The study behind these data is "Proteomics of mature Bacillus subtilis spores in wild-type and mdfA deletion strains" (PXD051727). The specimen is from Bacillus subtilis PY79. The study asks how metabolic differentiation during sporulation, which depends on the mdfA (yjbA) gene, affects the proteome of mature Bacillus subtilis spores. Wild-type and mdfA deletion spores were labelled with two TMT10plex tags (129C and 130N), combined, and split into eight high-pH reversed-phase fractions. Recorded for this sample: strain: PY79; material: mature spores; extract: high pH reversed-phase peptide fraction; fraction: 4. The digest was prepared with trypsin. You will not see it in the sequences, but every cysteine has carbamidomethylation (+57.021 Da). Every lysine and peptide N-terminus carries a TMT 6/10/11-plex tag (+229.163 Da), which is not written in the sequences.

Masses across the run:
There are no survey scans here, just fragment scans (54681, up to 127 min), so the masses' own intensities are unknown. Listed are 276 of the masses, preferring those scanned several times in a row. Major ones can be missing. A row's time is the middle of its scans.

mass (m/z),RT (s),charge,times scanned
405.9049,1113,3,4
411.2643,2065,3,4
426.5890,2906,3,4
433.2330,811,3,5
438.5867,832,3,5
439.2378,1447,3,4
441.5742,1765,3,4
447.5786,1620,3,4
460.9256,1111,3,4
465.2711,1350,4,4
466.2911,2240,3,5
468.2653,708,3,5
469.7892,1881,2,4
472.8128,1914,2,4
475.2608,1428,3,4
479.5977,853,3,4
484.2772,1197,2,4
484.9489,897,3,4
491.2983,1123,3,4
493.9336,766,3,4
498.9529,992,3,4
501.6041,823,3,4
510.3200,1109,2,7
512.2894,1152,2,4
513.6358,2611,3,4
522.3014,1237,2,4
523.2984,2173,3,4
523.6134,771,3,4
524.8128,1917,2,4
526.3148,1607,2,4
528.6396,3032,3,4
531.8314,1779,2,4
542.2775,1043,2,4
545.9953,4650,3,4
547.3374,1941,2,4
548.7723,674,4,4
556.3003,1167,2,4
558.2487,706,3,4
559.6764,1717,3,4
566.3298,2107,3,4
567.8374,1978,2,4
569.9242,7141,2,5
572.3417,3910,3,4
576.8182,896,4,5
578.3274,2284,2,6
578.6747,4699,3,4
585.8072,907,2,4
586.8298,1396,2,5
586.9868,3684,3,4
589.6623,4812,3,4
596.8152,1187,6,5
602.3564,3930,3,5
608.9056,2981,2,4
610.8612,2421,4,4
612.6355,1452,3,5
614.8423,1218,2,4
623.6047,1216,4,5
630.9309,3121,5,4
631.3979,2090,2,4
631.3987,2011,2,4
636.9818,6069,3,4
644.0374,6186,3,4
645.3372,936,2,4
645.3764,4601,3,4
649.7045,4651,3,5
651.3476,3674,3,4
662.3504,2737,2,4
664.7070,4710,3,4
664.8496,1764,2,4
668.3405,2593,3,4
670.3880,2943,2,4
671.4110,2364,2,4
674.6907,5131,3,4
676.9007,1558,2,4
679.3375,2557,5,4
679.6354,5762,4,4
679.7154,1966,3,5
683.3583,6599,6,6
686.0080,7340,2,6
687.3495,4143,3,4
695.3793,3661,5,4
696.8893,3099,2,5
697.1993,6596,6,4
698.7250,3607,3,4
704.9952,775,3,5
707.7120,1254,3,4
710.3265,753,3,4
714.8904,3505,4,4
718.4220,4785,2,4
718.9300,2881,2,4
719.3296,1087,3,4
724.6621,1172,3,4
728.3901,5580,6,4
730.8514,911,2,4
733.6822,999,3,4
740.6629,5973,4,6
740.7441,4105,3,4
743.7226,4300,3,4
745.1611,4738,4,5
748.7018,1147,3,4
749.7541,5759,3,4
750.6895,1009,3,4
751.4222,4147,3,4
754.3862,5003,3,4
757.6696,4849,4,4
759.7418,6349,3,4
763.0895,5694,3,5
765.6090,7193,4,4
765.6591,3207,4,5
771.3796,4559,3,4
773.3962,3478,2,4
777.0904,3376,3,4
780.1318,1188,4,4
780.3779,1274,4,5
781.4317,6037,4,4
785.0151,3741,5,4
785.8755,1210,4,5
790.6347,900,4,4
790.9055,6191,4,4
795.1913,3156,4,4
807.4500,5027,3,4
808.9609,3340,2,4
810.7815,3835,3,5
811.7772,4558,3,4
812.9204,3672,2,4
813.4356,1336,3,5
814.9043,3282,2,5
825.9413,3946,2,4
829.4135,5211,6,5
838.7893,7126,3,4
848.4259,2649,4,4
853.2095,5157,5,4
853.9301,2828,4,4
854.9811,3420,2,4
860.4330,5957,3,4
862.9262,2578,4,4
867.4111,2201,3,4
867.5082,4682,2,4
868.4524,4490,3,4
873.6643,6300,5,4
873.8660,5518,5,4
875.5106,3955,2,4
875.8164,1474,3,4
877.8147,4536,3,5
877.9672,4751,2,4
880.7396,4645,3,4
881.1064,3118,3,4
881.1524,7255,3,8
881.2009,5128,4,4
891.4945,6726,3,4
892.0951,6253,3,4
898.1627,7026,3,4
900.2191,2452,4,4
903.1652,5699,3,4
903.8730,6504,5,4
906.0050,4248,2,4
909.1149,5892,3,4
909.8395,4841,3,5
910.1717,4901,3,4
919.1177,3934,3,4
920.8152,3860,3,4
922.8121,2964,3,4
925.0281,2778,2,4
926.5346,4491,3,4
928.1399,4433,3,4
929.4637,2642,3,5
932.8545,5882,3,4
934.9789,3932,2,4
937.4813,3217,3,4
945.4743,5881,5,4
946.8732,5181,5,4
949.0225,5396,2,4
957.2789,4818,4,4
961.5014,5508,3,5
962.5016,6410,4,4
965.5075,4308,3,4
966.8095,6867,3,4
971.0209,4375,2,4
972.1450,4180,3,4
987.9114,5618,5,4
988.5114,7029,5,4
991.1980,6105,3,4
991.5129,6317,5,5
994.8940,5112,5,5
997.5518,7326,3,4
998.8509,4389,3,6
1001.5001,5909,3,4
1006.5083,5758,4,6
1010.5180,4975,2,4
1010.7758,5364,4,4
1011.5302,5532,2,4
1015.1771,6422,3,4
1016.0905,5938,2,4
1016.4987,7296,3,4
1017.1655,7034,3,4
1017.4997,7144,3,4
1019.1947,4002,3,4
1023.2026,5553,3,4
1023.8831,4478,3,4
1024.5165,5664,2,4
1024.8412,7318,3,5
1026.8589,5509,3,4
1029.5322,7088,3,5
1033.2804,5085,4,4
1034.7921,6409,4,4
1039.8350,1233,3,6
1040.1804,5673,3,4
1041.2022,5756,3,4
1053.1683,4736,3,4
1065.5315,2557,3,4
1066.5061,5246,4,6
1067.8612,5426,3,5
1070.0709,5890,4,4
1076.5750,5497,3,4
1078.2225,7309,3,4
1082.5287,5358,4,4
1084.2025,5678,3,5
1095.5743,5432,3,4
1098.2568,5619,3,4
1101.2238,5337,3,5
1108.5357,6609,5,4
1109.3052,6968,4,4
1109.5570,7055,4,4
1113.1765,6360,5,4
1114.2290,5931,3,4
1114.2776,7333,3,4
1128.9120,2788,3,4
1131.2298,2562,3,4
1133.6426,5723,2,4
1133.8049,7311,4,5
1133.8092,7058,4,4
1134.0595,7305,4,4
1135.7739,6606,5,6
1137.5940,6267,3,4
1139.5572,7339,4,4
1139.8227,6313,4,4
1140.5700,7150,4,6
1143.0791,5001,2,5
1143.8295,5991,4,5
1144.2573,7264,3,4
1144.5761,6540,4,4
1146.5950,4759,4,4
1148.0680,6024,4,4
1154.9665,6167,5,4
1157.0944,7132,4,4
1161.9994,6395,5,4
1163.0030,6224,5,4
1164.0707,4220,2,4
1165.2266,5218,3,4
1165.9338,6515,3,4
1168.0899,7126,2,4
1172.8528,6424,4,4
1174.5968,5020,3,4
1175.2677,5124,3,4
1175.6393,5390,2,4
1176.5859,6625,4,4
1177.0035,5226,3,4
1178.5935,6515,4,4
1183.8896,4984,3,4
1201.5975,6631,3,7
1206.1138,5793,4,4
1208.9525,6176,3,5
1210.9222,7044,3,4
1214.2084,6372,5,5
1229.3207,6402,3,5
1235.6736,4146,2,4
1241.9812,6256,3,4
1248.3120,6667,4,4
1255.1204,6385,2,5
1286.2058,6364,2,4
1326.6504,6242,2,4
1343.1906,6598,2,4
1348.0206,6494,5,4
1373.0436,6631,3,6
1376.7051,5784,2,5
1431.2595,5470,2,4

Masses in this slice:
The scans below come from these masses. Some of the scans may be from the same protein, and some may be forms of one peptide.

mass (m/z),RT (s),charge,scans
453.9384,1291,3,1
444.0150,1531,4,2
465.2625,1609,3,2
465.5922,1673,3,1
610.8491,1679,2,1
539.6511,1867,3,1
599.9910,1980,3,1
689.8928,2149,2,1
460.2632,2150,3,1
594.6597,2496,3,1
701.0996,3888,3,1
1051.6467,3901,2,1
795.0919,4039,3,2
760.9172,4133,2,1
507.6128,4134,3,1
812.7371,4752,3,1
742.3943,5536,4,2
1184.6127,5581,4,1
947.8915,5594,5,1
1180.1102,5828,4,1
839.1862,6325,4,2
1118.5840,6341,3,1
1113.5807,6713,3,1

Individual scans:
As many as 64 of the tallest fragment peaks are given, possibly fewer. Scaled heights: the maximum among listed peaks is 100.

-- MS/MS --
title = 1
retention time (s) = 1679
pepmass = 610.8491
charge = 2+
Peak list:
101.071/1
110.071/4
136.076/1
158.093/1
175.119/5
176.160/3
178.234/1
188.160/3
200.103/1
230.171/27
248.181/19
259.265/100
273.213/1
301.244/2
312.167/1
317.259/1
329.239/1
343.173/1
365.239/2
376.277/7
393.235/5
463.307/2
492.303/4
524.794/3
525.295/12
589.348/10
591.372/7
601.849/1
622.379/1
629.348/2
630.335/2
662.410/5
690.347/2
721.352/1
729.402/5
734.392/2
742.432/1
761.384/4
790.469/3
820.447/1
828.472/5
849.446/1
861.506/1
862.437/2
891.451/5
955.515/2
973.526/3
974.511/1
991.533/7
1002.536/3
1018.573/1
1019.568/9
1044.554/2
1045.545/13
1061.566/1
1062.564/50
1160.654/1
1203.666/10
Fragment matches:
| m/z | ion |
|---|---|
| 101.071 | Imm-Q |
| 136.076 | Imm-Y |
| 158.093 | y1-NH3 |
| 175.119 | y1 |
| 230.171 | intact tag |
| 343.173 | y3-NH3 |
| 365.239 | a1 |
| 393.235 | b1 |
| 492.303 | b2 |
| 591.372 | b3 |
| 601.849 | prec-H2O^2 |
| 630.335 | y6 |
| 662.410 | b4 |
| 729.402 | y7 |
| 790.469 | b5 |
| 828.472 | y8 |
| 861.506 | b6 |
Rank 1: YVVAQANAR
Reliability: fairly high, 90%
From: DNA-directed RNA polymerase subunit beta (rpoB, P37870)

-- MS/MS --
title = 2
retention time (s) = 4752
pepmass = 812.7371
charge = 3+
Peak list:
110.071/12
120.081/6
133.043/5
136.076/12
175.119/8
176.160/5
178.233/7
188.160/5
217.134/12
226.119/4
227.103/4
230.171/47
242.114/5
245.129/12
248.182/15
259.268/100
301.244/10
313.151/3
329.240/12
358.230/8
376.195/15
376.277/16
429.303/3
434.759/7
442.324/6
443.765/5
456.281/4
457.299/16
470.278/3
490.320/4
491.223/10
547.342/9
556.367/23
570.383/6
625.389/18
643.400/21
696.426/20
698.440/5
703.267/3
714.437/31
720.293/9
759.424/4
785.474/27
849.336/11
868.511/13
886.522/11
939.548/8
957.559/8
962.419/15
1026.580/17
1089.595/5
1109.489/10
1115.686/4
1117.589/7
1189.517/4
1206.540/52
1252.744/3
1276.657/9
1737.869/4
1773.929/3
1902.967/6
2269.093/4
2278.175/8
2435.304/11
Fragment matches:
| m/z | ion |
|---|---|
| 120.081 | Imm-F |
| 133.043 | Imm-C(cam) |
| 175.119 | y1 |
| 217.134 | PF-CO internal |
| 230.171 | intact tag |
| 245.129 | PF internal |
| 358.230 | b1 |
| 376.195 | y3 |
| 429.303 | a2 |
| 457.299 | b2 |
| 491.223 | y4 |
| 556.367 | b3 |
| 625.389 | b4-H2O |
| 643.400 | b4 |
| 696.426 | b5-H2O |
| 703.267 | y6-NH3 |
| 714.437 | b5 |
| 720.293 | y6 |
| 785.474 | b6 |
| 849.336 | y7 |
| 868.511 | b7-H2O |
| 886.522 | b7 |
| 939.548 | b8-H2O |
| 957.559 | b8 |
| 962.419 | y8 |
| 1089.595 | a9 |
| 1109.489 | y9 |
| 1117.589 | b9 |
| 1189.517 | y10-NH3 |
| 1206.540 | y10 |
Rank 1: QVVSAATACIPFLENDDSNR
Reliability: high, 99%
From: DNA-directed RNA polymerase subunit beta (rpoB, P37870)

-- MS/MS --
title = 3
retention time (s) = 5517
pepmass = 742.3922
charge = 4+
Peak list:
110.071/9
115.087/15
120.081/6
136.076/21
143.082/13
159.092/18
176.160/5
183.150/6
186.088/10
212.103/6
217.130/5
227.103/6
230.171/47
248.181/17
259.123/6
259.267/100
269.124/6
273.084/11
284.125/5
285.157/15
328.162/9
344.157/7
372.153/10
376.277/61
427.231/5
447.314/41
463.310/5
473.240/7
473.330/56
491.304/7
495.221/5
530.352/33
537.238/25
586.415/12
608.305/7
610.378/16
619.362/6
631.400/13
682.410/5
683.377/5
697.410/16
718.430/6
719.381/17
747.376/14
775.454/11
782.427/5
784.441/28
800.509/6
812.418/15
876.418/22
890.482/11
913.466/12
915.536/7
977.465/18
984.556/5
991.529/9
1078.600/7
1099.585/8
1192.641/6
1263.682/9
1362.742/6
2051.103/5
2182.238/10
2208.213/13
Fragment matches:
| m/z | ion |
|---|---|
| 136.076 | Imm-Y |
| 230.171 | intact tag |
| 269.124 | GPN internal |
| 284.125 | PEG internal |
| 285.157 | NIG internal |
| 376.277 | y1 |
| 447.314 | y2 |
| 473.240 | b2-CH4SO |
| 495.221 | PEGPN internal |
| 537.238 | b2 |
| 608.305 | PEGPNI internal |
| 610.378 | y3 |
| 683.377 | b4-CH4SO |
| 697.410 | y4 |
| 719.381 | a4 |
| 747.376 | b4 |
| 784.441 | y5 |
| 812.418 | b5-CH4SO |
| 876.418 | b5 |
| 913.466 | b6-CH4SO |
| 977.465 | b6 |
| 984.556 | y7 |
Rank 1: M(ox)CPIETPEGPNIGLINSLSSYAK isolated at M+1
Reliability: low, 60%
Alternatives: M(ox)CPIETPEGPNIGLIN(deam)SLSSYAK - very low, 30%
The extra dalton could be deamidation or an isotope peak.
From: DNA-directed RNA polymerase subunit beta (rpoB, P37870)

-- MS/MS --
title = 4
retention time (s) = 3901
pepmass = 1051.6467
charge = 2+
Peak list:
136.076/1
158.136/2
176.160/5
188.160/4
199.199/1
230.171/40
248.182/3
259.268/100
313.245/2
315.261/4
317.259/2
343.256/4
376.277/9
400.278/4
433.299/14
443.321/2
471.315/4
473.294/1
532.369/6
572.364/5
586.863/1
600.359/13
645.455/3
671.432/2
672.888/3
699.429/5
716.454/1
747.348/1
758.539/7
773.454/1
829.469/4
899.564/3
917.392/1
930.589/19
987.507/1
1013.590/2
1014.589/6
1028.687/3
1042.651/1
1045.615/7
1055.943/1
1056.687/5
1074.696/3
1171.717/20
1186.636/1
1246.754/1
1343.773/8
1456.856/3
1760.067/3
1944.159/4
Fragment matches:
| m/z | ion |
|---|---|
| 230.171 | intact tag |
| 315.261 | a1 |
| 343.256 | b1 |
| 376.277 | y1 |
| 400.278 | b2 |
| 433.299 | y2 |
| 443.321 | a3 |
| 471.315 | b3 |
| 532.369 | y3 |
| 572.364 | a4 |
| 600.359 | b4 |
| 645.455 | y4 |
| 671.432 | a5 |
| 699.429 | b5 |
| 758.539 | y5 |
| 930.589 | y7 |
| 1028.687 | a6 |
| 1045.615 | y8 |
| 1056.687 | b6 |
| 1171.717 | b7 |
| 1343.773 | b9 |
| 1456.856 | b10 |
Rank 1: IGAEVKDGDLLVGK isolated at M+1
Reliability: high, 99%
From: DNA-directed RNA polymerase subunit beta (rpoB, P37870)

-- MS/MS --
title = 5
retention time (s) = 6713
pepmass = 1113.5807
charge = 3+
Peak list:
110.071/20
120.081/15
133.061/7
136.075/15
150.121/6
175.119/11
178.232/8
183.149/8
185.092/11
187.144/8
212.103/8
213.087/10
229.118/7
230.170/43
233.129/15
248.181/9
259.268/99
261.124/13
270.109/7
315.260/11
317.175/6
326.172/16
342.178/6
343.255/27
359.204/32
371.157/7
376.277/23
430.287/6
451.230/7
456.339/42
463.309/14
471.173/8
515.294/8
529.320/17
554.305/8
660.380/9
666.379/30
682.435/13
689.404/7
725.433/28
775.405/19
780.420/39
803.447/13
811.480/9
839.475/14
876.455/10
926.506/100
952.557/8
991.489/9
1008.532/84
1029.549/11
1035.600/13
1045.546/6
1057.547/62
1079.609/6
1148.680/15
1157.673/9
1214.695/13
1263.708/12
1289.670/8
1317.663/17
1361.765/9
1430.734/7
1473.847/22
Fragment matches:
| m/z | ion |
|---|---|
| 136.075 | Imm-Y |
| 175.119 | y1 |
| 230.170 | intact tag |
| 270.109 | PDG internal |
| 315.260 | a1 |
| 326.172 | LPD internal |
| 342.178 | y3-NH3 |
| 343.255 | b1 |
| 359.204 | y3 |
| 371.157 | PDGT internal |
| 456.339 | b2 |
| 471.173 | PEED internal |
| 515.294 | y5 |
| 682.435 | b4 |
| 725.433 | y7 |
| 811.480 | b5 |
| 839.475 | y8 |
| 926.506 | b6 |
| 952.557 | y9 |
| 1029.549 | a7 |
| 1035.600 | y10-CH4SO |
| 1057.547 | b7 |
| 1148.680 | y11-CH4SO |
| 1263.708 | y12-CH4SO |
| 1289.670 | a9 |
| 1317.663 | b9 |
| 1473.847 | y14-CH4SO |
Rank 1: ILPEEDMPYLPDGTPIDIM(ox)LNPLGVPSR isolated at M+1
Reliability: high, 99%
From: DNA-directed RNA polymerase subunit beta (rpoB, P37870)

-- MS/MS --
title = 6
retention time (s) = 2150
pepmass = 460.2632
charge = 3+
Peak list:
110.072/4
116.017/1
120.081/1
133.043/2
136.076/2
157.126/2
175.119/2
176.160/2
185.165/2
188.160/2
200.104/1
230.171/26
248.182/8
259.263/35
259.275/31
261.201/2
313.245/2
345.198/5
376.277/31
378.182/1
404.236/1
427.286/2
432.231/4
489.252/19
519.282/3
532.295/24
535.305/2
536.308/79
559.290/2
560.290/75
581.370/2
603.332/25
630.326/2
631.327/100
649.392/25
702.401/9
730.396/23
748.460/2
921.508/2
Fragment matches:
| m/z | ion |
|---|---|
| 133.043 | Imm-C(cam) |
| 200.104 | GAA internal |
| 230.171 | intact tag |
| 345.198 | b1 |
| 376.277 | y1 |
| 404.236 | a2 |
| 432.231 | b2 |
| 489.252 | b3 |
| 519.282 | y2-NH3 |
| 532.295 | a4 |
| 536.308 | y2 |
| 560.290 | b4 |
| 603.332 | a5 |
| 631.327 | b5 |
| 649.392 | y3 |
| 702.401 | a6 |
| 730.396 | b6 |
| 748.460 | y4 |
Rank 1: DSGAAVICK
Reliability: high, 99%
From: DNA-directed RNA polymerase subunit beta (rpoB, P37870)

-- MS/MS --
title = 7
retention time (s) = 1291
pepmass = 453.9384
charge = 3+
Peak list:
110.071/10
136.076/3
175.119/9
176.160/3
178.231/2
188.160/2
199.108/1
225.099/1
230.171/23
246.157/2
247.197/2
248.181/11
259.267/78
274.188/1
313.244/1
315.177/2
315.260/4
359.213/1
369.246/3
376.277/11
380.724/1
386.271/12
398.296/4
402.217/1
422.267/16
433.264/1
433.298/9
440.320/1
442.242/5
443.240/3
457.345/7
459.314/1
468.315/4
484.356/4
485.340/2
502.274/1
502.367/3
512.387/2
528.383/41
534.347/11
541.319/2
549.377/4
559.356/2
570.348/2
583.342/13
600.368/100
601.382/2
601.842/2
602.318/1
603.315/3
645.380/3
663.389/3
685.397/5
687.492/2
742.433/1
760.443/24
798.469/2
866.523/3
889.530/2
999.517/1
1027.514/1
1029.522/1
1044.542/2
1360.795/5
Fragment matches:
| m/z | ion |
|---|---|
| 230.171 | intact tag |
| 376.277 | y1 |
| 380.724 | y5^2 |
| 386.271 | b1 |
| 433.298 | y2 |
| 457.345 | a2 |
| 468.315 | b2-NH3 |
| 485.340 | b2 |
| 534.347 | y3 |
| 583.342 | b3-NH3 |
| 600.368 | b3 |
| 645.380 | y4-H2O |
| 663.389 | y4 |
| 742.433 | y5-H2O |
| 760.443 | y5 |
Rank 1: RVDPETGK
Reliability: high, 99%
From: DNA-directed RNA polymerase subunit beta (rpoB, P37870)

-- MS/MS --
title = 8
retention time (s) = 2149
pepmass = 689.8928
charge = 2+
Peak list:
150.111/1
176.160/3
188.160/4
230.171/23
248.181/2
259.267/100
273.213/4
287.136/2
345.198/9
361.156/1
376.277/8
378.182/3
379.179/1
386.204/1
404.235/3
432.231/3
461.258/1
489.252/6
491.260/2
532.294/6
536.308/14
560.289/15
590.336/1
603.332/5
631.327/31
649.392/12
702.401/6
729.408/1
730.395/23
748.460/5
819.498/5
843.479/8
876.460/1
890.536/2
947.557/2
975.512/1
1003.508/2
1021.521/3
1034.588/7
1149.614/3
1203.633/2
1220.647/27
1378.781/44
The same neutral mass as scan 6, in a different charge state and at about the same time. Recurring here: that scan's b3, b4, b5, b6, y1, y2, y3 and y4.
Fragment matches:
| m/z | ion |
|---|---|
| 230.171 | intact tag |
| 287.136 | SGAA internal |
| 345.198 | b1 |
| 376.277 | y1 |
| 404.235 | a2 |
| 432.231 | b2 |
| 461.258 | a3 |
| 489.252 | b3 |
| 532.294 | a4 |
| 536.308 | y2 |
| 560.289 | b4 |
| 603.332 | a5 |
| 631.327 | b5 |
| 649.392 | y3 |
| 702.401 | a6 |
| 730.395 | b6 |
| 748.460 | y4 |
| 819.498 | y5 |
| 843.479 | b7 |
| 890.536 | y6 |
| 947.557 | y7 |
| 975.512 | a8 |
| 1003.508 | b8 |
| 1034.588 | y8 |
| 1378.781 | prec |
Rank 1: DSGAAVICK
Reliability: high, 99%
From: DNA-directed RNA polymerase subunit beta (rpoB, P37870)

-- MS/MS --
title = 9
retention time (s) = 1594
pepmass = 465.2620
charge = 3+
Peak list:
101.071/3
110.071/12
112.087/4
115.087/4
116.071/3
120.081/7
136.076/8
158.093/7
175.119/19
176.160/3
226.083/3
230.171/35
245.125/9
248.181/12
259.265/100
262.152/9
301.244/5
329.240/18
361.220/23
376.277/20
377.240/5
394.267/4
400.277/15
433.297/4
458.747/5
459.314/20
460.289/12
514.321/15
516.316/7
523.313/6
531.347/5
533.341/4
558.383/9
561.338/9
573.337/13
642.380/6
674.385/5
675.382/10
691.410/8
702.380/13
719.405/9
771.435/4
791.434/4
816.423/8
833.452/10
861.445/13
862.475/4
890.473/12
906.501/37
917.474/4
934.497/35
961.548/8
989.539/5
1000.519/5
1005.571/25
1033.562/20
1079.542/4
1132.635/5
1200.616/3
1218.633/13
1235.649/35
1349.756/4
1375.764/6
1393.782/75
Fragment matches:
| m/z | ion |
|---|---|
| 112.087 | Imm-R-NH3 |
| 120.081 | Imm-F |
| 158.093 | y1-NH3 |
| 175.119 | y1 |
| 230.171 | intact tag |
| 245.125 | y2-NH3 |
| 262.152 | y2 |
| 361.220 | y3 |
| 377.240 | b1 |
| 458.747 | b6-H2O^2 |
| 460.289 | y4 |
| 516.316 | b2-NH3 |
| 533.341 | b2 |
| 561.338 | y5 |
| 573.337 | b3-NH3 |
| 675.382 | y6 |
| 691.410 | a4 |
| 702.380 | b4-NH3 |
| 719.405 | b4 |
| 816.423 | b5-NH3 |
| 833.452 | b5 |
| 861.445 | y8 |
| 906.501 | a6 |
| 917.474 | b6-NH3 |
| 934.497 | b6 |
| 1000.519 | y9-NH3 |
| 1005.571 | a7 |
| 1033.562 | b7 |
| 1132.635 | b8 |
| 1393.782 | prec |
Rank 1: FRGENTVVSR
Reliability: high, 99%
From: DNA-directed RNA polymerase subunit beta (rpoB, P37870)

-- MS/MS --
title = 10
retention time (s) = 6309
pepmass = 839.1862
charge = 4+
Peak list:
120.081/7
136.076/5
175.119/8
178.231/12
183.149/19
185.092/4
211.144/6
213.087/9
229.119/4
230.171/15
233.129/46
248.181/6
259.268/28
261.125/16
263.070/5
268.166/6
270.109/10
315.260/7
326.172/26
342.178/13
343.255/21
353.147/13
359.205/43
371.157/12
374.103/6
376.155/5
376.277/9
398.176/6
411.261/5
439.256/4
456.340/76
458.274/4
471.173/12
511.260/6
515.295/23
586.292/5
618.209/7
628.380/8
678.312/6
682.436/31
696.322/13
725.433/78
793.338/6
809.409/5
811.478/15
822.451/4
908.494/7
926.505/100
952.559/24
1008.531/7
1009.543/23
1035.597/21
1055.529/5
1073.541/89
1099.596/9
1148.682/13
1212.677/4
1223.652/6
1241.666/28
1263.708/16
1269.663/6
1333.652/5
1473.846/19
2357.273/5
Fragment matches:
| m/z | ion |
|---|---|
| 136.076 | Imm-Y |
| 175.119 | y1 |
| 183.149 | LP-CO internal |
| 185.092 | PS internal |
| 211.144 | LP internal |
| 213.087 | PD internal |
| 229.119 | ID internal |
| 230.171 | intact tag |
| 233.129 | PY-CO internal |
| 261.125 | PY internal |
| 263.070 | DM(ox) internal |
| 268.166 | PLG internal |
| 270.109 | PDG internal |
| 315.260 | a1 |
| 326.172 | LPD internal |
| 342.178 | y3-NH3 |
| 343.255 | b1 |
| 359.205 | y3 |
| 371.157 | PDGT internal |
| 376.155 | DIM(ox) internal |
| 439.256 | PIDI internal |
| 456.340 | b2 |
| 458.274 | y4 |
| 471.173 | PEED internal |
| 515.295 | y5 |
| 586.292 | PYLPD internal |
| 618.209 | PEEDM(ox) internal |
| 628.380 | y6 |
| 682.436 | b4 |
| 725.433 | y7 |
| 811.478 | b5 |
| 822.451 | y8-NH3 |
| 908.494 | b6-H2O |
| 926.505 | b6 |
| 952.559 | y9 |
| 1009.543 | b7-CH4SO |
| 1035.597 | y10-CH4SO |
| 1055.529 | b7-H2O |
| 1073.541 | b7 |
| 1099.596 | y10 |
| 1148.682 | y11-CH4SO |
| 1212.677 | y11 |
| 1263.708 | y12-CH4SO |
| 1269.663 | b9-CH4SO |
| 1333.652 | b9 |
| 1473.846 | y14-CH4SO |
Rank 1: ILPEEDM(ox)PYLPDGTPIDIM(ox)LNPLGVPSR
Reliability: high, 99%
From: DNA-directed RNA polymerase subunit beta (rpoB, P37870)

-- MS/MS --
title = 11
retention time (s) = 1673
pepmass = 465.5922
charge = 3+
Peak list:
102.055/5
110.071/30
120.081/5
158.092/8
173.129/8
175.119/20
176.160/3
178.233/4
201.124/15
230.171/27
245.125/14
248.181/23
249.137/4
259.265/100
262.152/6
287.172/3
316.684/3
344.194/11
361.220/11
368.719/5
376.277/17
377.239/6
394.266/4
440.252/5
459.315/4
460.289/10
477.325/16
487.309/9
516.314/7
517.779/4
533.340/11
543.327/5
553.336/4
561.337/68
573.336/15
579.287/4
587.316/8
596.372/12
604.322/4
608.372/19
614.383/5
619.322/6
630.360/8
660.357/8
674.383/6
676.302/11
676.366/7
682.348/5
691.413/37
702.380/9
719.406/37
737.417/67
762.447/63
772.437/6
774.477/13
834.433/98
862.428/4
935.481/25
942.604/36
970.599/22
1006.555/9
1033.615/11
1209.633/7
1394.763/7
Relative to scan 9, this peptide measures about 0.99 Da heavier. Recurring here: scan 9's b1, b2, b4, y1, y2, y3, y4 and y5. Moved by the same mass: scan 9's b5 to 834.433, b6 to 935.481, y6 to 676.366, y8 to 862.428.
Fragment matches:
| m/z | ion |
|---|---|
| 102.055 | Imm-E |
| 120.081 | Imm-F |
| 158.092 | y1-NH3 |
| 175.119 | y1 |
| 230.171 | intact tag |
| 245.125 | y2-NH3 |
| 262.152 | y2 |
| 287.172 | b3-NH3^2 |
| 344.194 | y3-NH3 |
| 361.220 | y3 |
| 377.239 | b1 |
| 460.289 | y4 |
| 516.314 | b2-NH3 |
| 517.779 | b7^2 |
| 533.340 | b2 |
| 543.327 | y5-H2O |
| 561.337 | y5 |
| 573.336 | b3-NH3 |
| 676.366 | y6 |
| 691.413 | a4 |
| 702.380 | b4-NH3 |
| 719.406 | b4 |
| 834.433 | b5 |
| 862.428 | y8 |
| 935.481 | b6 |
| 1394.763 | prec |
Rank 1: FRGEN(deam)TVVSR
Reliability: high, 99%
From: DNA-directed RNA polymerase subunit beta (rpoB, P37870)

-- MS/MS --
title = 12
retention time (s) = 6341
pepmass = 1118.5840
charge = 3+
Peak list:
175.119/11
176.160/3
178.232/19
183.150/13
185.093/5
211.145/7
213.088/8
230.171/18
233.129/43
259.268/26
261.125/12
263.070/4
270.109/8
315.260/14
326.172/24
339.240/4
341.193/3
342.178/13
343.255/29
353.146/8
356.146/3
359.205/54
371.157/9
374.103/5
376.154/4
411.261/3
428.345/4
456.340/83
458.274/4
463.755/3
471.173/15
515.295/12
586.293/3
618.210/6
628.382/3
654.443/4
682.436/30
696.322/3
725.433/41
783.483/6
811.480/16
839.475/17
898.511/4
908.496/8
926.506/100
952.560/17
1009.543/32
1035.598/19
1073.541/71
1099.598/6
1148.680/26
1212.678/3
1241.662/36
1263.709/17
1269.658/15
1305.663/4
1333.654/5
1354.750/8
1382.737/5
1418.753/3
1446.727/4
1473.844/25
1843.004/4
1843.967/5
The same neutral mass as scan 10, in a different charge state. Recurring here: scan 10's y3, y4, y5, y6, y7, y9, y10 and y11.
Fragment matches:
| m/z | ion |
|---|---|
| 175.119 | y1 |
| 183.150 | LP-CO internal |
| 185.093 | PS internal |
| 211.145 | LP internal |
| 213.088 | PD internal |
| 230.171 | intact tag |
| 233.129 | PY-CO internal |
| 261.125 | PY internal |
| 263.070 | DM(ox) internal |
| 270.109 | PDG internal |
| 315.260 | a1 |
| 326.172 | LPD internal |
| 341.193 | y3-H2O |
| 342.178 | y3-NH3 |
| 343.255 | b1 |
| 356.146 | PEE internal |
| 359.205 | y3 |
| 371.157 | PDGT internal |
| 376.154 | DIM(ox) internal |
| 428.345 | a2 |
| 456.340 | b2 |
| 458.274 | y4 |
| 471.173 | PEED internal |
| 515.295 | y5 |
| 586.293 | PYLPD internal |
| 618.210 | PEEDM(ox) internal |
| 628.382 | y6 |
| 654.443 | a4 |
| 682.436 | b4 |
| 725.433 | y7 |
| 783.483 | a5 |
| 811.480 | b5 |
| 839.475 | y8 |
| 898.511 | a6 |
| 908.496 | b6-H2O |
| 926.506 | b6 |
| 952.560 | y9 |
| 1009.543 | b7-CH4SO |
| 1035.598 | y10-CH4SO |
| 1073.541 | b7 |
| 1099.598 | y10 |
| 1148.680 | y11-CH4SO |
| 1212.678 | y11 |
| 1263.709 | y12-CH4SO |
| 1269.658 | b9-CH4SO |
| 1305.663 | a9 |
| 1333.654 | b9 |
| 1382.737 | b10-CH4SO |
| 1473.844 | y14-CH4SO |
Rank 1: ILPEEDM(ox)PYLPDGTPIDIM(ox)LNPLGVPSR
Reliability: high, 99%
From: DNA-directed RNA polymerase subunit beta (rpoB, P37870)

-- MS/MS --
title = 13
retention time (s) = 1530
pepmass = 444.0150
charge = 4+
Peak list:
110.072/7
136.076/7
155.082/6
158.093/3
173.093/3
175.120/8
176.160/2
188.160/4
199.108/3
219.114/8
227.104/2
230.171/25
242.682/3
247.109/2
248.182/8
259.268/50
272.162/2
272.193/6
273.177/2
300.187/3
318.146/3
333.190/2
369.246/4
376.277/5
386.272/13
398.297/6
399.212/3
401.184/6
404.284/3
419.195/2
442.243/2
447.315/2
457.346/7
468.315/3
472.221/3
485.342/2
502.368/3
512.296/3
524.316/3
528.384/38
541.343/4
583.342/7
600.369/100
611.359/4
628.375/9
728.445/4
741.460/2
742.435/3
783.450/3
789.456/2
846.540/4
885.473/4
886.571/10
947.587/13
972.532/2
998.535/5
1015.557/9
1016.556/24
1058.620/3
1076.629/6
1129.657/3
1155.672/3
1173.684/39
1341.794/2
Compared with scan 7, the neutral mass is about 413.24 Da heavier. Recurring here: that scan's b1, b2 and b3. Moved by the same mass: that scan's y2 to 846.540 (y6 here), y3 to 947.587 (y7 here), y4 to 1076.629 (y8 here), y5 to 1173.684 (y9 here).
Fragment matches:
| m/z | ion |
|---|---|
| 158.093 | y1-NH3 |
| 175.120 | y1 |
| 199.108 | PE-CO internal |
| 227.104 | PE internal |
| 230.171 | intact tag |
| 333.190 | y3 |
| 386.272 | b1 |
| 457.346 | a2 |
| 468.315 | b2-NH3 |
| 485.342 | b2 |
| 583.342 | b3-NH3 |
| 600.369 | b3 |
| 742.435 | PETGK internal |
| 846.540 | y6 |
| 947.587 | y7 |
| 1058.620 | y8-H2O |
| 1076.629 | y8 |
| 1155.672 | y9-H2O |
| 1173.684 | y9 |
| 1341.794 | b8 |
Rank 1: RVDPETGKVTGR
Reliability: high, 99%
From: DNA-directed RNA polymerase subunit beta (rpoB, P37870)

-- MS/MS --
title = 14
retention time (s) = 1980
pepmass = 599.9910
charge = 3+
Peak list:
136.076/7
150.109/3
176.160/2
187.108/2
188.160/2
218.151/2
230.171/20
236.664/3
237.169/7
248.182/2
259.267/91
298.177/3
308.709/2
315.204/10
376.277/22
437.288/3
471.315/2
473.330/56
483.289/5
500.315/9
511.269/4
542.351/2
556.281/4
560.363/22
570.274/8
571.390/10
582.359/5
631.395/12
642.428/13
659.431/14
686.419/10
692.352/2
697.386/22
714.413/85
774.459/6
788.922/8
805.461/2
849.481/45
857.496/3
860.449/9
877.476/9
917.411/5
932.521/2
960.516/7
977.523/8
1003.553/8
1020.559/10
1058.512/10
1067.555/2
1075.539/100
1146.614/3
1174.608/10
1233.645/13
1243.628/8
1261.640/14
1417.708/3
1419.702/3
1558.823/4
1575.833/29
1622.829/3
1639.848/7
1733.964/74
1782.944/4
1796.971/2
Fragment matches:
| m/z | ion |
|---|---|
| 136.076 | Imm-Y |
| 230.171 | intact tag |
| 237.169 | y2^2 |
| 376.277 | y1 |
| 473.330 | y2 |
| 483.289 | b2-NH3 |
| 500.315 | b2 |
| 542.351 | y3-H2O |
| 560.363 | y3 |
| 570.274 | b7^2 |
| 571.390 | a3 |
| 582.359 | b3-NH3 |
| 659.431 | y4 |
| 686.419 | a4 |
| 697.386 | b4-NH3 |
| 714.413 | b4 |
| 774.459 | y5 |
| 849.481 | a5 |
| 857.496 | y6-CH4SO |
| 860.449 | b5-NH3 |
| 877.476 | b5 |
| 960.516 | b6-CH4SO |
| 1020.559 | y7-CH4SO |
| 1075.539 | b7-CH4SO |
| 1174.608 | b8-CH4SO |
| 1261.640 | b9-CH4SO |
Rank 1: NRVDYM(ox)DVSPK
Reliability: high, 99%
From: DNA-directed RNA polymerase subunit beta (rpoB, P37870)

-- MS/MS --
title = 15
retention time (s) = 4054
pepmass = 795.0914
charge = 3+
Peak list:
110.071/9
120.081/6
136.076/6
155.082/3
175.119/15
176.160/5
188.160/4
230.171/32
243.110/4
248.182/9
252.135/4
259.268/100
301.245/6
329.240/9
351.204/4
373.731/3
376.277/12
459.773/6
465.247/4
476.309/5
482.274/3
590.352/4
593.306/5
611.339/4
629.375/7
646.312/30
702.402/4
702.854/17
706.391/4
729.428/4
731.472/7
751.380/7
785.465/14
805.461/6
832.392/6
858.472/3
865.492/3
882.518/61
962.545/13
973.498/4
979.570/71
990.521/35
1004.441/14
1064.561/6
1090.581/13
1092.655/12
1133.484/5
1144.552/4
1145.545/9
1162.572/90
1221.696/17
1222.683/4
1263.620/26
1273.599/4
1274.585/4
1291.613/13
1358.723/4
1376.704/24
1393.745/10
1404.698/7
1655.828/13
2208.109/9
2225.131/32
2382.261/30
Fragment matches:
| m/z | ion |
|---|---|
| 120.081 | Imm-F |
| 155.082 | PG internal |
| 175.119 | y1 |
| 230.171 | intact tag |
| 243.110 | NQ internal |
| 252.135 | PPG internal |
| 301.245 | a1 |
| 329.240 | b1 |
| 351.204 | PPGV internal |
| 373.731 | b4^2 |
| 465.247 | PPGVN internal |
| 476.309 | b2 |
| 590.352 | b3 |
| 593.306 | PPGVNQ internal |
| 629.375 | y5 |
| 646.312 | b9^2 |
| 702.854 | b10^2 |
| 729.428 | b4-NH3 |
| 751.380 | b11^2 |
| 785.465 | y7 |
| 858.472 | b5-NH3 |
| 865.492 | y8-NH3 |
| 882.518 | y8 |
| 962.545 | y9-NH3 |
| 973.498 | b6-NH3 |
| 979.570 | y9 |
| 990.521 | b6 |
| 1092.655 | y10 |
| 1144.552 | b8-H2O |
| 1145.545 | b8-NH3 |
| 1162.572 | b8 |
| 1221.696 | y11 |
| 1263.620 | a9 |
| 1273.599 | b9-H2O |
| 1274.585 | b9-NH3 |
| 1291.613 | b9 |
| 1376.704 | a10 |
| 1393.745 | y13 |
| 1404.698 | b10 |
| 1655.828 | b13 |
Rank 1: VFNREDGDELPPGVNQLVR
Reliability: high, 99%
From: DNA-directed RNA polymerase subunit beta (rpoB, P37870)

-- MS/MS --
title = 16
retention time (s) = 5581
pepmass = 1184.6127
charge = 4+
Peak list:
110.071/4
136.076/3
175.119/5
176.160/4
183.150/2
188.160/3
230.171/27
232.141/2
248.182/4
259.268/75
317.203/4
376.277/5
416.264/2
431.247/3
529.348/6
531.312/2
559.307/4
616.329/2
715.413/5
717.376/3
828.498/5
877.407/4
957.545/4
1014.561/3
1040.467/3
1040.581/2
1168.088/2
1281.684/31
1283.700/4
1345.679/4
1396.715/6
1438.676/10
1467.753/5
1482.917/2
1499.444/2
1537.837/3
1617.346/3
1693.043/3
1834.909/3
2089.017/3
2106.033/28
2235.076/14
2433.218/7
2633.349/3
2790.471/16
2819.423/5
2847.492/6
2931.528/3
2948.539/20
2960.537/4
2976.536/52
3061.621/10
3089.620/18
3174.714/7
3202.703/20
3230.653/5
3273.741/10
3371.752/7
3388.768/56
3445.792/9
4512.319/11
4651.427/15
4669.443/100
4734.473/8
Fragment matches:
| m/z | ion |
|---|---|
| 136.076 | Imm-Y |
| 175.119 | y1 |
| 230.171 | intact tag |
| 232.141 | y2 |
| 317.203 | b1 |
| 416.264 | y4 |
| 431.247 | b2 |
| 529.348 | y5 |
| 531.312 | a3 |
| 559.307 | b3 |
| 616.329 | b4 |
| 715.413 | y7 |
| 717.376 | b5 |
| 828.498 | y8 |
| 877.407 | b6 |
| 957.545 | y9 |
| 1040.467 | b7 |
| 1040.581 | y10-CH4SO |
| 1281.684 | y13-CH4SO |
| 1345.679 | y13 |
| 1396.715 | y14-CH4SO |
| 1438.676 | b10 |
| 1467.753 | y15-CH4SO |
| 1834.909 | b14 |
| 2089.017 | b17-NH3 |
| 2106.033 | b17 |
| 2235.076 | b18 |
| 2433.218 | b20 |
| 2790.471 | b21 |
| 2847.492 | b22 |
| 2948.539 | a23 |
| 2976.536 | b23 |
| 3061.621 | a24 |
| 3089.620 | b24 |
| 3174.714 | a25 |
| 3202.703 | b25 |
| 3273.741 | b26 |
| 3371.752 | b27-NH3 |
| 3388.768 | b27 |
| 3445.792 | b28 |
Rank 1: SNQGTCYNQRPIVSVGDEVVKGEILADGPSM(ox)ELGELALGR isolated at M+2
Reliability: high, 99%
From: DNA-directed RNA polymerase subunit beta (rpoB, P37870)

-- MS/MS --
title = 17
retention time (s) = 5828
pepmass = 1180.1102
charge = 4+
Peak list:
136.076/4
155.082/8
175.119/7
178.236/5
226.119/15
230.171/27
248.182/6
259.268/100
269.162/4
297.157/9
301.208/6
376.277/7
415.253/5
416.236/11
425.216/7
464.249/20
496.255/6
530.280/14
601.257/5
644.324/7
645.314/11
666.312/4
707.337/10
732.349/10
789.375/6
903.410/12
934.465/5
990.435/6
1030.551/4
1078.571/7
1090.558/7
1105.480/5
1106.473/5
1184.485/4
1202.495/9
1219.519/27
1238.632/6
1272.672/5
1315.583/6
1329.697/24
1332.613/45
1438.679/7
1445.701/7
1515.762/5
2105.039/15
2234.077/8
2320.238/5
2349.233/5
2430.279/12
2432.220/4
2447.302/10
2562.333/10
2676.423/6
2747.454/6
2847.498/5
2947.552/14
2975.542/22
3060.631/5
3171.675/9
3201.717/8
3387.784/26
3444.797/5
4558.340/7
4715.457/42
Fragment matches:
| m/z | ion |
|---|---|
| 136.076 | Imm-Y |
| 175.119 | y1 |
| 230.171 | intact tag |
| 1030.551 | b24^3 |
| 1272.672 | y12 |
| 1329.697 | y13 |
| 1438.679 | b10 |
| 1515.762 | y15 |
| 2847.498 | b22 |
Rank 1: SNQGTCYNQRPIVSVGDEVVKGEILADGPSMELGELALGR
Reliability: low, 60%
From: DNA-directed RNA polymerase subunit beta (rpoB, P37870), if the peptide is right

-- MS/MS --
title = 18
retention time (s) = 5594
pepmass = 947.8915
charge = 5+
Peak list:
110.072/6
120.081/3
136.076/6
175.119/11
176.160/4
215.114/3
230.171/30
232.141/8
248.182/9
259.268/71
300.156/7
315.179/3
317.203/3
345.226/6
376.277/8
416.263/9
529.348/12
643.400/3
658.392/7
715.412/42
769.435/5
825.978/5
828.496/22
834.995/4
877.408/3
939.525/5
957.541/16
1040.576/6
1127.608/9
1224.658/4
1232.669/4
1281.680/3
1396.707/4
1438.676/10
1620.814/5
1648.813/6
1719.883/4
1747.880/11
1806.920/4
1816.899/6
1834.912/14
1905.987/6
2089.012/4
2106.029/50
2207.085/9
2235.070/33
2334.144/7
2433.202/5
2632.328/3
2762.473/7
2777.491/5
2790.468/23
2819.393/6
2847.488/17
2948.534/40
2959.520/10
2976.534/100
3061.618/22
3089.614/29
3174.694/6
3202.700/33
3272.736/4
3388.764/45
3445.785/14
Fragment matches:
| m/z | ion |
|---|---|
| 136.076 | Imm-Y |
| 175.119 | y1 |
| 215.114 | y2-NH3 |
| 230.171 | intact tag |
| 232.141 | y2 |
| 300.156 | GEI internal |
| 317.203 | b1 |
| 345.226 | y3 |
| 416.263 | y4 |
| 529.348 | y5 |
| 643.400 | VKGE internal |
| 658.392 | y6 |
| 715.412 | y7 |
| 828.496 | y8 |
| 877.408 | b6 |
| 939.525 | y9-H2O |
| 957.541 | y9 |
| 1040.576 | y10-CH4SO |
| 1127.608 | y11-CH4SO |
| 1224.658 | y12-CH4SO |
| 1281.680 | y13-CH4SO |
| 1396.707 | y14-CH4SO |
| 1438.676 | b10 |
| 1620.814 | a12 |
| 1648.813 | b12 |
| 1719.883 | a13 |
| 1747.880 | b13 |
| 1806.920 | b30-NH3^2 |
| 1816.899 | b14-H2O |
| 1834.912 | b14 |
| 2089.012 | b17-NH3 |
| 2106.029 | b17 |
| 2207.085 | a18 |
| 2235.070 | b18 |
| 2334.144 | b19 |
| 2433.202 | b20 |
| 2762.473 | a21 |
| 2790.468 | b21 |
| 2847.488 | b22 |
| 2948.534 | a23 |
| 2959.520 | b23-NH3 |
| 2976.534 | b23 |
| 3061.618 | a24 |
| 3089.614 | b24 |
| 3174.694 | a25 |
| 3202.700 | b25 |
| 3388.764 | b27 |
| 3445.785 | b28 |
Rank 1: SNQGTCYNQRPIVSVGDEVVKGEILADGPSM(ox)ELGELALGR isolated at M+2
Reliability: high, 98%
From: DNA-directed RNA polymerase subunit beta (rpoB, P37870)

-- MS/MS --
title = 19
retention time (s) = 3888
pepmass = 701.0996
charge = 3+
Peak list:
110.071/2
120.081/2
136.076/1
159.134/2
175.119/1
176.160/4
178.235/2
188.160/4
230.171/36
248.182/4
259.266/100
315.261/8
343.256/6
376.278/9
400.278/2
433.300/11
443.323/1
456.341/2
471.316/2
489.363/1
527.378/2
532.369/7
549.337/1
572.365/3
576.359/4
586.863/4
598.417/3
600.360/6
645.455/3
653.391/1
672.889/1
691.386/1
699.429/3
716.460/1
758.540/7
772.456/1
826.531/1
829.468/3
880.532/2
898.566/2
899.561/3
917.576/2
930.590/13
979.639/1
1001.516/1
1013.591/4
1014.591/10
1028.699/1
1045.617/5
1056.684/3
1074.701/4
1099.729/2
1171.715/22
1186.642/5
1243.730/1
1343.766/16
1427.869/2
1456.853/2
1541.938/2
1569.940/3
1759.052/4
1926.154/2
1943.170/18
Fragment matches:
| m/z | ion |
|---|---|
| 230.171 | intact tag |
| 315.261 | a1 |
| 343.256 | b1 |
| 376.278 | y1 |
| 400.278 | b2 |
| 433.300 | y2 |
| 443.323 | a3 |
| 471.316 | b3 |
| 532.369 | y3 |
| 572.365 | a4 |
| 600.360 | b4 |
| 645.455 | y4 |
| 699.429 | b5 |
| 758.540 | y5 |
| 930.590 | y7 |
| 1028.699 | a6 |
| 1045.617 | y8 |
| 1056.684 | b6 |
| 1171.715 | b7 |
| 1343.766 | b9 |
| 1456.853 | b10 |
| 1541.938 | a11 |
| 1569.940 | b11 |
| 1759.052 | y13 |
Rank 1: IGAEVKDGDLLVGK
Reliability: high, 99%
From: DNA-directed RNA polymerase subunit beta (rpoB, P37870)

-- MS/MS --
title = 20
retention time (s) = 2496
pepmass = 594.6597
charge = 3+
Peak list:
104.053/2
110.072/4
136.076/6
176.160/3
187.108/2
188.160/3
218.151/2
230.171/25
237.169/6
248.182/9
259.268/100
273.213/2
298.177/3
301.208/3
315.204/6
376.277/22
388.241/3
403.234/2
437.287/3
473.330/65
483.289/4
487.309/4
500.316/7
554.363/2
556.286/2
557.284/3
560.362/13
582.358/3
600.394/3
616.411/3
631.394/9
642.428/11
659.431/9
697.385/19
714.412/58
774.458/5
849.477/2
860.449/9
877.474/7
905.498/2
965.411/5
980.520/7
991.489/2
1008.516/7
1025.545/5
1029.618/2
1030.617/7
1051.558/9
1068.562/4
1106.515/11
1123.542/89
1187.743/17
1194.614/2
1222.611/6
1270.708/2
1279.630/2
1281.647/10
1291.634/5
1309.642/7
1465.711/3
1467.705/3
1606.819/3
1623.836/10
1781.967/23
Relative to scan 14, the neutral mass is about 15.99 Da lighter. Shared peaks include scan 14's b4, b5, y1, y2, y2^2, y3, y4 and y5.
Fragment matches:
| m/z | ion |
|---|---|
| 104.053 | Imm-M |
| 136.076 | Imm-Y |
| 187.108 | VS internal |
| 230.171 | intact tag |
| 237.169 | y2^2 |
| 376.277 | y1 |
| 473.330 | y2 |
| 483.289 | b2-NH3 |
| 500.316 | b2 |
| 560.362 | y3 |
| 582.358 | b3-NH3 |
| 659.431 | y4 |
| 697.385 | b4-NH3 |
| 714.412 | b4 |
| 774.458 | y5 |
| 849.477 | a5 |
| 860.449 | b5-NH3 |
| 877.474 | b5 |
| 905.498 | y6 |
| 980.520 | a6 |
| 991.489 | b6-NH3 |
| 1008.516 | b6 |
| 1068.562 | y7 |
| 1106.515 | b7-NH3 |
| 1123.542 | b7 |
| 1194.614 | a8 |
| 1222.611 | b8 |
| 1281.647 | a9 |
| 1291.634 | b9-H2O |
| 1309.642 | b9 |
| 1781.967 | prec |
Rank 1: NRVDYMDVSPK
Reliability: high, 99%
From: DNA-directed RNA polymerase subunit beta (rpoB, P37870)

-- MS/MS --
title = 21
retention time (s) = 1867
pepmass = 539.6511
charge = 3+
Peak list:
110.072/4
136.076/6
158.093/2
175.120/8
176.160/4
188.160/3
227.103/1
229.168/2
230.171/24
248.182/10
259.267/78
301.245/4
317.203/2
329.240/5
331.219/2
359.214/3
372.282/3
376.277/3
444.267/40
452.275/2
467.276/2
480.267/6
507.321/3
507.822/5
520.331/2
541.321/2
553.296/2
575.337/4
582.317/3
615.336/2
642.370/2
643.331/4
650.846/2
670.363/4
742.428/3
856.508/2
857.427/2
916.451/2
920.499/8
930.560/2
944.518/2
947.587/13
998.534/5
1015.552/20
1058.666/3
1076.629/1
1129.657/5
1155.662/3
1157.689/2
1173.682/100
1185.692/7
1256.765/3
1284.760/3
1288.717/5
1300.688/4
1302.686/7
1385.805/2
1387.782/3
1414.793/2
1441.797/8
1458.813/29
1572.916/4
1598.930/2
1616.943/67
Compared with scan 13, the neutral mass is about 156.10 Da lighter. The peaks in common include that scan's y1, y7, y8 and y9. Shifted by that mass: scan 13's b2 to 329.240 (b1 here), b3 to 444.267 (b2 here), b8 to 1185.692 (b7 here).
Fragment matches:
| m/z | ion |
|---|---|
| 158.093 | y1-NH3 |
| 175.120 | y1 |
| 230.171 | intact tag |
| 301.245 | a1 |
| 329.240 | b1 |
| 444.267 | b2 |
| 541.321 | b3 |
| 642.370 | a4 |
| 670.363 | b4 |
| 742.428 | PETGK internal |
| 930.560 | y7-NH3 |
| 947.587 | y7 |
| 1076.629 | y8 |
| 1155.662 | y9-H2O |
| 1157.689 | a7 |
| 1173.682 | y9 |
| 1185.692 | b7 |
| 1256.765 | a8 |
| 1284.760 | b8 |
| 1288.717 | y10 |
| 1385.805 | b9 |
| 1616.943 | prec |
Rank 1: VDPETGKVTGR
Reliability: high, 99%
From: DNA-directed RNA polymerase subunit beta (rpoB, P37870)

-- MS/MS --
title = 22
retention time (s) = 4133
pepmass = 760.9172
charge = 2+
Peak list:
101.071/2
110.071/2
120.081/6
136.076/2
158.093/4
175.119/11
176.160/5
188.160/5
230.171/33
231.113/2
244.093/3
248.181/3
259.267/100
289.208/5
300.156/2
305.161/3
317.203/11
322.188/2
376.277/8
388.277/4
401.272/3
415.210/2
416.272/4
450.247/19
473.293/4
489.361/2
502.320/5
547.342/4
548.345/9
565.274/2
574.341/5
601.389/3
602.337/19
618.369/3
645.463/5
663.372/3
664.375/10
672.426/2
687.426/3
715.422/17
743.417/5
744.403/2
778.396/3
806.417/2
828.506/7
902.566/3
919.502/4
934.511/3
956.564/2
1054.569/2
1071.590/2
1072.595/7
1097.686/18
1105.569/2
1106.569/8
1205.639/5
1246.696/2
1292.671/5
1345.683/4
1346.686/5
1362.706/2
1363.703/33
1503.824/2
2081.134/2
Fragment matches:
| m/z | ion |
|---|---|
| 101.071 | Imm-Q |
| 120.081 | Imm-F |
| 158.093 | y1-NH3 |
| 175.119 | y1 |
| 230.171 | intact tag |
| 289.208 | a1 |
| 300.156 | GEL internal |
| 305.161 | y2-NH3 |
| 317.203 | b1 |
| 322.188 | y2 |
| 388.277 | a2 |
| 416.272 | b2 |
| 450.247 | y3 |
| 473.293 | b3 |
| 565.274 | y4 |
| 574.341 | a4 |
| 602.337 | b4 |
| 687.426 | a5 |
| 715.422 | b5 |
| 806.417 | y6 |
| 828.506 | b6 |
| 919.502 | y7 |
| 956.564 | b7 |
| 1054.569 | b8-NH3 |
| 1071.590 | b8 |
| 1105.569 | y9 |
Rank 1: SVGELLQN(deam)QFR
Reliability: high, 99%
From: DNA-directed RNA polymerase subunit beta (rpoB, P37870)

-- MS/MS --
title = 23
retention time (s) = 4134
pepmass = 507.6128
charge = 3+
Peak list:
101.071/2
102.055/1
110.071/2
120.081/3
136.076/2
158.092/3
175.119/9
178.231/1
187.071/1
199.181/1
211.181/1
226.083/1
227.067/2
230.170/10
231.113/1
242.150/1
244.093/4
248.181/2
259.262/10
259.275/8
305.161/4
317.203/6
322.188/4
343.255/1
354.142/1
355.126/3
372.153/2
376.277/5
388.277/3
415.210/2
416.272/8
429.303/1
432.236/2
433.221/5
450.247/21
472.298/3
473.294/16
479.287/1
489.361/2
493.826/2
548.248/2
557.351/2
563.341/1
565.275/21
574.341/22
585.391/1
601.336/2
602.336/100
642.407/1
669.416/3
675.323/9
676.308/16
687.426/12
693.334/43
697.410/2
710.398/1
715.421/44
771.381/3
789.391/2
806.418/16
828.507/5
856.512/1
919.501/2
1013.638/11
The same neutral mass as scan 22, in a different charge state and at about the same time. The peaks in common include that scan's b5, b6, y1, y2, y3, y4, y6 and y7.
Fragment matches:
| m/z | ion |
|---|---|
| 101.071 | Imm-Q |
| 102.055 | Imm-E |
| 120.081 | Imm-F |
| 158.092 | y1-NH3 |
| 175.119 | y1 |
| 187.071 | GE internal |
| 230.170 | intact tag |
| 242.150 | LQ internal |
| 244.093 | QN(deam) internal |
| 305.161 | y2-NH3 |
| 317.203 | b1 |
| 322.188 | y2 |
| 372.153 | QN(deam)Q internal |
| 388.277 | a2 |
| 416.272 | b2 |
| 432.236 | y3-H2O |
| 433.221 | y3-NH3 |
| 450.247 | y3 |
| 473.294 | b3 |
| 548.248 | y4-NH3 |
| 565.275 | y4 |
| 574.341 | a4 |
| 602.336 | b4 |
| 676.308 | y5-NH3 |
| 687.426 | a5 |
| 693.334 | y5 |
| 697.410 | b5-H2O |
| 715.421 | b5 |
| 789.391 | y6-NH3 |
| 806.418 | y6 |
| 828.507 | b6 |
| 919.501 | y7 |
Rank 1: SVGELLQN(deam)QFR
Reliability: high, 99%
From: DNA-directed RNA polymerase subunit beta (rpoB, P37870)

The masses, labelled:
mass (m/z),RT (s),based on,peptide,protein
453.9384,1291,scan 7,RVDPETGK,rpoB
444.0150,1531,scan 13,RVDPETGKVTGR,rpoB
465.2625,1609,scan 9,FRGENTVVSR,rpoB
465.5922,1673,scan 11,FRGEN(deam)TVVSR,rpoB
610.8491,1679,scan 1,YVVAQANAR,rpoB
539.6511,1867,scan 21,VDPETGKVTGR,rpoB
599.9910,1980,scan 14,NRVDYM(ox)DVSPK,rpoB
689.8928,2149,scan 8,DSGAAVICK,rpoB
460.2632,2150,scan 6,DSGAAVICK,rpoB
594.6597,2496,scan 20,NRVDYMDVSPK,rpoB
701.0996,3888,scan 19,IGAEVKDGDLLVGK,rpoB
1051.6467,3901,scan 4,IGAEVKDGDLLVGK isolated at M+1,rpoB
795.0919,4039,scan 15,VFNREDGDELPPGVNQLVR,rpoB
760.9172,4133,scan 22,SVGELLQN(deam)QFR,rpoB
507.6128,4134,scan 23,SVGELLQN(deam)QFR,rpoB
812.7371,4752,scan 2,QVVSAATACIPFLENDDSNR,rpoB
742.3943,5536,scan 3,M(ox)CPIETPEGPNIGLINSLSSYAK isolated at M+1 (uncertain),rpoB
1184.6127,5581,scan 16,SNQGTCYNQRPIVSVGDEVVKGEILADGPSM(ox)ELGELALGR isolated at M+2,rpoB
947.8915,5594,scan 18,SNQGTCYNQRPIVSVGDEVVKGEILADGPSM(ox)ELGELALGR isolated at M+2,rpoB
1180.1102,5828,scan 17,SNQGTCYNQRPIVSVGDEVVKGEILADGPSMELGELALGR (uncertain),"rpoB, if the peptide is right"
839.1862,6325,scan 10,ILPEEDM(ox)PYLPDGTPIDIM(ox)LNPLGVPSR,rpoB
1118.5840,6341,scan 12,ILPEEDM(ox)PYLPDGTPIDIM(ox)LNPLGVPSR,rpoB
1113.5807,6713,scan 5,ILPEEDMPYLPDGTPIDIM(ox)LNPLGVPSR isolated at M+1,rpoB

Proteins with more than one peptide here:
- Scans 1, 2, 3, 4, 5, 6, 7, 8, 9, 10, 11, 12, 13, 14, 15, 16, 18, 19, 20, 21, 22 and 23: 14 peptides of DNA-directed RNA polymerase subunit beta (rpoB, P37870). These scans cover residues 411-421, 514-536, 549-560, 572-580, 596-636, 669-677, 718-757, 832-845, 892-910 and 938-965 of its 1193 residues. Scan 17 may belong here too.